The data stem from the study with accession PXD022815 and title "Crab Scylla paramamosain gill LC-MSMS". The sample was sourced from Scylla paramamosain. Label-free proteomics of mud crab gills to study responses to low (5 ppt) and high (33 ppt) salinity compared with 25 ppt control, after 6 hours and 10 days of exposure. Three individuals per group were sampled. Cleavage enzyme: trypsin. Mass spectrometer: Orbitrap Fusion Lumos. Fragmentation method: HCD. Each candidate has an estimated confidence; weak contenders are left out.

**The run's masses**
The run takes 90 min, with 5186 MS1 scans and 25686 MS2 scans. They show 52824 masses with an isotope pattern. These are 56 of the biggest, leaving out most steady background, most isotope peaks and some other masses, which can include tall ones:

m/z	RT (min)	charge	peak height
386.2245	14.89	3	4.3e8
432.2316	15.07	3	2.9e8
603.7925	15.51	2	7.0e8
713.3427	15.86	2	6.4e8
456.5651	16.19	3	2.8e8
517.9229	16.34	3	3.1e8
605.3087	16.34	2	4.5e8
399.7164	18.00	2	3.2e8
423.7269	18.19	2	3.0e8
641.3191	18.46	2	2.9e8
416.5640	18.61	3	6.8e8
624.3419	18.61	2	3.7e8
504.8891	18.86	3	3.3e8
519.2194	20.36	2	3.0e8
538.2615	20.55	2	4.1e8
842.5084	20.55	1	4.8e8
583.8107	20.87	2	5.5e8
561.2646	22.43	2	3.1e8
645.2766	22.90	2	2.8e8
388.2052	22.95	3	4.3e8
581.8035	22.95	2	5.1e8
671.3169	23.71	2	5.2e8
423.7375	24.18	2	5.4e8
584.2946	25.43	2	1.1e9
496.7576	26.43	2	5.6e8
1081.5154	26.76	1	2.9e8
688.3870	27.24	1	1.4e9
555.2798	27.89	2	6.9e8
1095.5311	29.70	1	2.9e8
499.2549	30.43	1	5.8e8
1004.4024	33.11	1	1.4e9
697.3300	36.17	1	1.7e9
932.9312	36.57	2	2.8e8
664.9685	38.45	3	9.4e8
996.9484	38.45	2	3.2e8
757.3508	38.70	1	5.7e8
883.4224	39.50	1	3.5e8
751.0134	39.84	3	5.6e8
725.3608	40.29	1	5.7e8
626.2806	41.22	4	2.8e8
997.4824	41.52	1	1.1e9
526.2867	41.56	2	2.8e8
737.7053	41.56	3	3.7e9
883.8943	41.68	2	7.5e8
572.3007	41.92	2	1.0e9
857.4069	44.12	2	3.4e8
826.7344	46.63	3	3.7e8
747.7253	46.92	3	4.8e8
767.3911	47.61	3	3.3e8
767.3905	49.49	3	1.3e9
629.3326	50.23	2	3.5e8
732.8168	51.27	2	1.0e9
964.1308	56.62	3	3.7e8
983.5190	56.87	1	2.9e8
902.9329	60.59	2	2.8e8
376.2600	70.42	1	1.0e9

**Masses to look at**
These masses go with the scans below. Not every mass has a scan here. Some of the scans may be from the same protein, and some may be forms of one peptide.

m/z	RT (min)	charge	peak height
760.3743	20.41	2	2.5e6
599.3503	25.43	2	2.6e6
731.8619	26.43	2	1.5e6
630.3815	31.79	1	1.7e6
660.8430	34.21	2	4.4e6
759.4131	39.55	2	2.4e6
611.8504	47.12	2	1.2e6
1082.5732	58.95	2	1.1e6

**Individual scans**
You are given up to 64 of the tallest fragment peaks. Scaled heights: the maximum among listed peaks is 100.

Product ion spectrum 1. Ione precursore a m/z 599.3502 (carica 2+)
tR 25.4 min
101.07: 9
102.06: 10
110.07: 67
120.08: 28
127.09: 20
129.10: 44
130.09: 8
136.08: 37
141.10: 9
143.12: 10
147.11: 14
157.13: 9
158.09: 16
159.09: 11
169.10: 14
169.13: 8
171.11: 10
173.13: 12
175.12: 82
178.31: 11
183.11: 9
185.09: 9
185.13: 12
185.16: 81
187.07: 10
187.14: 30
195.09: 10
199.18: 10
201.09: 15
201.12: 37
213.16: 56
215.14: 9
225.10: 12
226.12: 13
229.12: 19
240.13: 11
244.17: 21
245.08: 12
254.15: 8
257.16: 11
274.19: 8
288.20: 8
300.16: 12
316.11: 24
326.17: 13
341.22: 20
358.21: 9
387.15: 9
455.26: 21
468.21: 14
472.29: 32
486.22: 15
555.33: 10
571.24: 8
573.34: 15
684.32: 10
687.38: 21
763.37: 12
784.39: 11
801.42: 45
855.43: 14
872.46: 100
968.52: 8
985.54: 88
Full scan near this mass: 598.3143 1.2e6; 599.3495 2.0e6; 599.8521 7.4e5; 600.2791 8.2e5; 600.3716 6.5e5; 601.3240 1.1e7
Fragment assignments: y1 at 175.12, y2 at 288.20, y4 at 472.29, y5 at 573.34, y6 at 687.38, y7 at 801.42, y8 at 872.46, y9 at 985.54, b2 at 213.16, y1-NH3 at 158.09, y3-NH3 at 358.21, y4-NH3 at 455.26, y5-H2O at 555.33, y7-NH3 at 784.39, y8-NH3 at 855.43, y9-NH3 at 968.52, a2 at 185.16, int. IA-CO at 157.13, int. SL-CO at 173.13, int. SL-H2O at 183.11, int. PS at 185.09, int. IA at 185.13, int. SL at 201.12
Peptide: VIIANNTPSLR
Estimated probability: 99%
Runners-up: none

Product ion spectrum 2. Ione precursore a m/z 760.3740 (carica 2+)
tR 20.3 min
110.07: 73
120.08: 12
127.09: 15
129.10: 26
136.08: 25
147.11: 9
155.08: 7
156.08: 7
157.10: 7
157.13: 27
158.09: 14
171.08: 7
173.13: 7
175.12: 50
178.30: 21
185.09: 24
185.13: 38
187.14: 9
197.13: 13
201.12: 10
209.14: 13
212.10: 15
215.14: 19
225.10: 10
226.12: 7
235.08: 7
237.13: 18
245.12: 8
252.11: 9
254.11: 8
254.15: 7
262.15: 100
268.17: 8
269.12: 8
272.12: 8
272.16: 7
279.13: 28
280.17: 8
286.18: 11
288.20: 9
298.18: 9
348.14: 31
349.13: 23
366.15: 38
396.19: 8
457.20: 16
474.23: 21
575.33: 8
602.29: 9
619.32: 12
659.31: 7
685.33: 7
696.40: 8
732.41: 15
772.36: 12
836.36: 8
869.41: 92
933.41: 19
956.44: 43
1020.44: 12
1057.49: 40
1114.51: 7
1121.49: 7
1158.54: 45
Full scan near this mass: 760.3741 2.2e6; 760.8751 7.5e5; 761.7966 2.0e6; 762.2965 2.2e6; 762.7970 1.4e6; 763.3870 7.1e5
Fragment assignments: y1 at 175.12, y2 at 262.15, y4 at 474.23, y5 at 602.29, y7 at 836.36, y8 at 933.41, y9 at 1020.44, y10 at 1121.49, b2 at 185.13, y1-NH3 at 158.09, y2-NH3 at 245.12, y4-NH3 at 457.20, y6-CH4SO at 685.33, y7-CH4SO at 772.36, y8-CH4SO at 869.41, y9-CH4SO at 956.44, y10-CH4SO at 1057.49, y11-CH4SO at 1158.54, y12-H2O++ at 659.31, a2 at 157.13, int. SPS-H2O at 254.11, int. AIT-H2O at 268.17, int. SPS at 272.12, int. AIT at 286.18
Peptide: LAITTSPSM(+15.99)QPDSR
Estimated probability: 98%
Runners-up: none

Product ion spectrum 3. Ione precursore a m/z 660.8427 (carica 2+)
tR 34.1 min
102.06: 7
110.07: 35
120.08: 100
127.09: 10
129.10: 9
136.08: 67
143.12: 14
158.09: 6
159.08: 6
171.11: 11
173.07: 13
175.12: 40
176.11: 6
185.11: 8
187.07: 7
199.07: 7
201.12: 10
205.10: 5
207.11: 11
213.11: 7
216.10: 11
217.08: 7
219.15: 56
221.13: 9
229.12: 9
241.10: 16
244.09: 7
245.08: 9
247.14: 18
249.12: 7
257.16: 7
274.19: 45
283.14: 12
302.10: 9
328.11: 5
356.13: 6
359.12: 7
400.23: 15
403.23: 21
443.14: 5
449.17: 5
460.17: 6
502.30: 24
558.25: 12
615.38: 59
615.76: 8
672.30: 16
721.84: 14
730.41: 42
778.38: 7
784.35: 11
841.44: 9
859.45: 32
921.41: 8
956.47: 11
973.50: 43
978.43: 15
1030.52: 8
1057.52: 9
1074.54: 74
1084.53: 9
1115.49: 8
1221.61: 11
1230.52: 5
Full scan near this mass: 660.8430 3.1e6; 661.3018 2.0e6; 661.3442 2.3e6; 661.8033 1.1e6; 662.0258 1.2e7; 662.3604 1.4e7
Fragment assignments: y1 at 175.12, y2 at 274.19, y3 at 403.23, y4 at 502.30, y5 at 615.38, y6 at 730.41, y7 at 859.45, y8 at 973.50, y9 at 1074.54, y10 at 1221.61, b2 at 247.14, y1-NH3 at 158.09, y2-NH3 at 257.16, y7-H2O at 841.44, y8-NH3 at 956.47, y9-NH3 at 1057.52, a2 at 219.15, int. DL-CO at 201.12, int. TN at 216.10, int. ED-CO at 217.08, int. FT-CO at 221.13, int. DL at 229.12, int. NE at 244.09, int. ED at 245.08, int. FT at 249.12, int. NED at 359.12, int. TNED at 460.17, imm E at 102.06, imm F at 120.08
Peptide: VFTNEDLVEVR
Estimated probability: 99%
Runners-up: none

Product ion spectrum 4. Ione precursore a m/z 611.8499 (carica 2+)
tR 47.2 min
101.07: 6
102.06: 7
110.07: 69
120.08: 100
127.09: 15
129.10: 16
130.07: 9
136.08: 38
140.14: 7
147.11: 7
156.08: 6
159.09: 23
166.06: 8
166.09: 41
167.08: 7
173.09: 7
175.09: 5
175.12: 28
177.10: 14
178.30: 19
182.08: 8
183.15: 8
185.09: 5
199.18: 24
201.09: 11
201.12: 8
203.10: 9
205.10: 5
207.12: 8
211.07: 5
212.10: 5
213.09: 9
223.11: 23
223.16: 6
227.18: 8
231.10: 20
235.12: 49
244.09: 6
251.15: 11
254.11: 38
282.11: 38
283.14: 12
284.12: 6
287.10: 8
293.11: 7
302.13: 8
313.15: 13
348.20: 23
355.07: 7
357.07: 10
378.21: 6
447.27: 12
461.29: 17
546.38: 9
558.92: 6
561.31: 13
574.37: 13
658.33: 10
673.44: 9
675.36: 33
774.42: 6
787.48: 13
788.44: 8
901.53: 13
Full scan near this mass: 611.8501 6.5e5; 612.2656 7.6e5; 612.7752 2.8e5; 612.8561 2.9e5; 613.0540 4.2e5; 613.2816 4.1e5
Fragment assignments: y1 at 166.09, y2 at 223.11, b2 at 227.18, b4 at 461.29, b5 at 574.37, b6 at 673.44, b7 at 787.48, b8 at 901.53, y2-H2O at 205.10, a2 at 199.18, a5 at 546.38, int. LPH at 348.20, int. PHIV at 447.27, int. PHIVN at 561.31, int. PHIVNN at 675.36, imm H at 110.07, imm F at 120.08
Peptide: LLPHIVNNVGF
Estimated probability: 99%
Runners-up: none

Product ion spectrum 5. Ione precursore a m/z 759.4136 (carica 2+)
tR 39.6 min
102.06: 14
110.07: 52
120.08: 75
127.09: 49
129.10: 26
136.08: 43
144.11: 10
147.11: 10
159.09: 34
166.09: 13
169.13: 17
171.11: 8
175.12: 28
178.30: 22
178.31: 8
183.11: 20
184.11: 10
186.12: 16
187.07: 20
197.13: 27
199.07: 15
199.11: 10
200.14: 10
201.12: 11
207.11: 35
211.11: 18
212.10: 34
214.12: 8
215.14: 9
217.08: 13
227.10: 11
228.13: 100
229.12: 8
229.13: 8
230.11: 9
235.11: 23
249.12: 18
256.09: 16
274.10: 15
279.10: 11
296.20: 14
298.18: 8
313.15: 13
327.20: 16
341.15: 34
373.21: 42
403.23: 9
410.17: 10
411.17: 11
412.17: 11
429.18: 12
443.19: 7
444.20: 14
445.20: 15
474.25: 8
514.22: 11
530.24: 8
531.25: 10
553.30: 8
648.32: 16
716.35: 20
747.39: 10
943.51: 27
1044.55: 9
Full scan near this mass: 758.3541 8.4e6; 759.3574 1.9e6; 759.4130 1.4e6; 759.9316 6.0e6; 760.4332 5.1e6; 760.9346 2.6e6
Fragment assignments: y1 at 147.11, y3 at 373.21, y4 at 474.25, y6 at 648.32, y7 at 747.39, y9 at 943.51, b2 at 228.13, b3 at 327.20, y1-H2O at 129.10, b2-NH3 at 211.11, a2 at 200.14, int. PVV at 296.20, int. TPV at 298.18, imm E at 102.06, imm F at 120.08
Peptide: LNVFTPVVSSTPEK
Estimated probability: 99%
Runners-up: none

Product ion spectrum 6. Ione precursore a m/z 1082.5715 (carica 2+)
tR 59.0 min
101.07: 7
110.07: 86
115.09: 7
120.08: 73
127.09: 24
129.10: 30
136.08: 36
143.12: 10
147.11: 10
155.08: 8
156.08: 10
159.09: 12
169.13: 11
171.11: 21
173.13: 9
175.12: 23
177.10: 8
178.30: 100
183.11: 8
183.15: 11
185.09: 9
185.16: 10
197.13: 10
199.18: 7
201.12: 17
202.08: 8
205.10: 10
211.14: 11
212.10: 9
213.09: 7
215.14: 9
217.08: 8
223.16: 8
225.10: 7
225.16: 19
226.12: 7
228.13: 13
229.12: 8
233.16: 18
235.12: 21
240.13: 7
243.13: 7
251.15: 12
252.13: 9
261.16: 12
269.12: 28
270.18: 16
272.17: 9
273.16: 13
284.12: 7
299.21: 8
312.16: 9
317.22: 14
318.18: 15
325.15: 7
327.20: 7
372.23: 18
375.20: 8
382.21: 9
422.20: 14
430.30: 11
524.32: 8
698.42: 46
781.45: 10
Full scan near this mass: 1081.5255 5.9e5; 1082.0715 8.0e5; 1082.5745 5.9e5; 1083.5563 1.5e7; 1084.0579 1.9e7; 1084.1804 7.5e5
Fragment assignments: y1 at 147.11, y3 at 317.22, y4 at 430.30, y7 at 698.42, b2 at 171.11, b3 at 270.18, y1-H2O at 129.10, y3-H2O at 299.21, y8-CH4SO at 781.45, a2 at 143.12, imm F at 120.08
Peptide: LGVLGFLSTEDSVM(+15.99)PGNLGLK with an M+1 precursor
Estimated probability: 70%
Runners-up: none

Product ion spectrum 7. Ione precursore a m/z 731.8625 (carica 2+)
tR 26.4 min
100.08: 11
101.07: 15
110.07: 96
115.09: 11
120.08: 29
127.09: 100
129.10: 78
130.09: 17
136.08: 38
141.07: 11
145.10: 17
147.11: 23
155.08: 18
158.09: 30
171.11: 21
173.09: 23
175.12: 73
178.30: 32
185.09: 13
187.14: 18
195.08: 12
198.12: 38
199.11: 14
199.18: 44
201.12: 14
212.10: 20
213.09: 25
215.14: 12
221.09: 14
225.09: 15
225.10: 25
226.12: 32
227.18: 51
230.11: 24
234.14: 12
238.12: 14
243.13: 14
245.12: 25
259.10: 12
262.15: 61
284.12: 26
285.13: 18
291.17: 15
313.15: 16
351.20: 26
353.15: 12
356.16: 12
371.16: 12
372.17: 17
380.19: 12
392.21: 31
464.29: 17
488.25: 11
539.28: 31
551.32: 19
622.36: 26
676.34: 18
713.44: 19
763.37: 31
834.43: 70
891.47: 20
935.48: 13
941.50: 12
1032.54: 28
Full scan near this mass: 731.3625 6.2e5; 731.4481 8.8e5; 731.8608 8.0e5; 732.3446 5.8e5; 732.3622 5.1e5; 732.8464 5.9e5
Fragment assignments: y1 at 147.11, y3 at 351.20, y4 at 464.29, y5 at 551.32, y6 at 622.36, y8 at 834.43, y9 at 935.48, y10 at 1032.54, b2 at 173.09, y1-H2O at 129.10, y1-NH3 at 130.09, b2-H2O at 155.08, a2 at 145.10, imm F at 120.08
Peptide: ATSGNPTPDASLGFK
Estimated probability: 98%
Runners-up: none

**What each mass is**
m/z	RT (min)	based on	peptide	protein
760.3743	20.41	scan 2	LAITTSPSM(+15.99)QPDSR	Carboxylic ester hydrolase (A0AAW0V6S4)
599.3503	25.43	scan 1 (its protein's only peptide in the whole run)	VIIANNTPSLR	Large ribosomal subunit protein eL30 (A0AAW0UBX9) (rests on one peptide)
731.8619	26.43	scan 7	ATSGNPTPDASLGFK	Carboxylic ester hydrolase (A0AAW0V6S4)
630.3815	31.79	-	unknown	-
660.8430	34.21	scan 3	VFTNEDLVEVR	60S acidic ribosomal protein P0 (A0AAW0TK62)
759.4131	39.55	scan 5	LNVFTPVVSSTPEK	Carboxylic ester hydrolase (A0AAW0V6S4)
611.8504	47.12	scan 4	LLPHIVNNVGF	60S acidic ribosomal protein P0 (A0AAW0TK62)
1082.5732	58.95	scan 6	LGVLGFLSTEDSVM(+15.99)PGNLGLK with an M+1 precursor (uncertain)	Carboxylic ester hydrolase (A0AAW0V6S4), if the peptide is right

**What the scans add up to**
- Scans 2, 5 and 7: 3 peptides of Carboxylic ester hydrolase (O3P69_002067, A0AAW0V6S4). These scans cover residues 111-124, 500-514 and 526-539 of its 584 residues. Scan 6 may belong here too.
- Scans 3 and 4: 2 peptides of 60S acidic ribosomal protein P0 (O3P69_020150, A0AAW0TK62). These scans cover residues 78-99 of its 314 residues.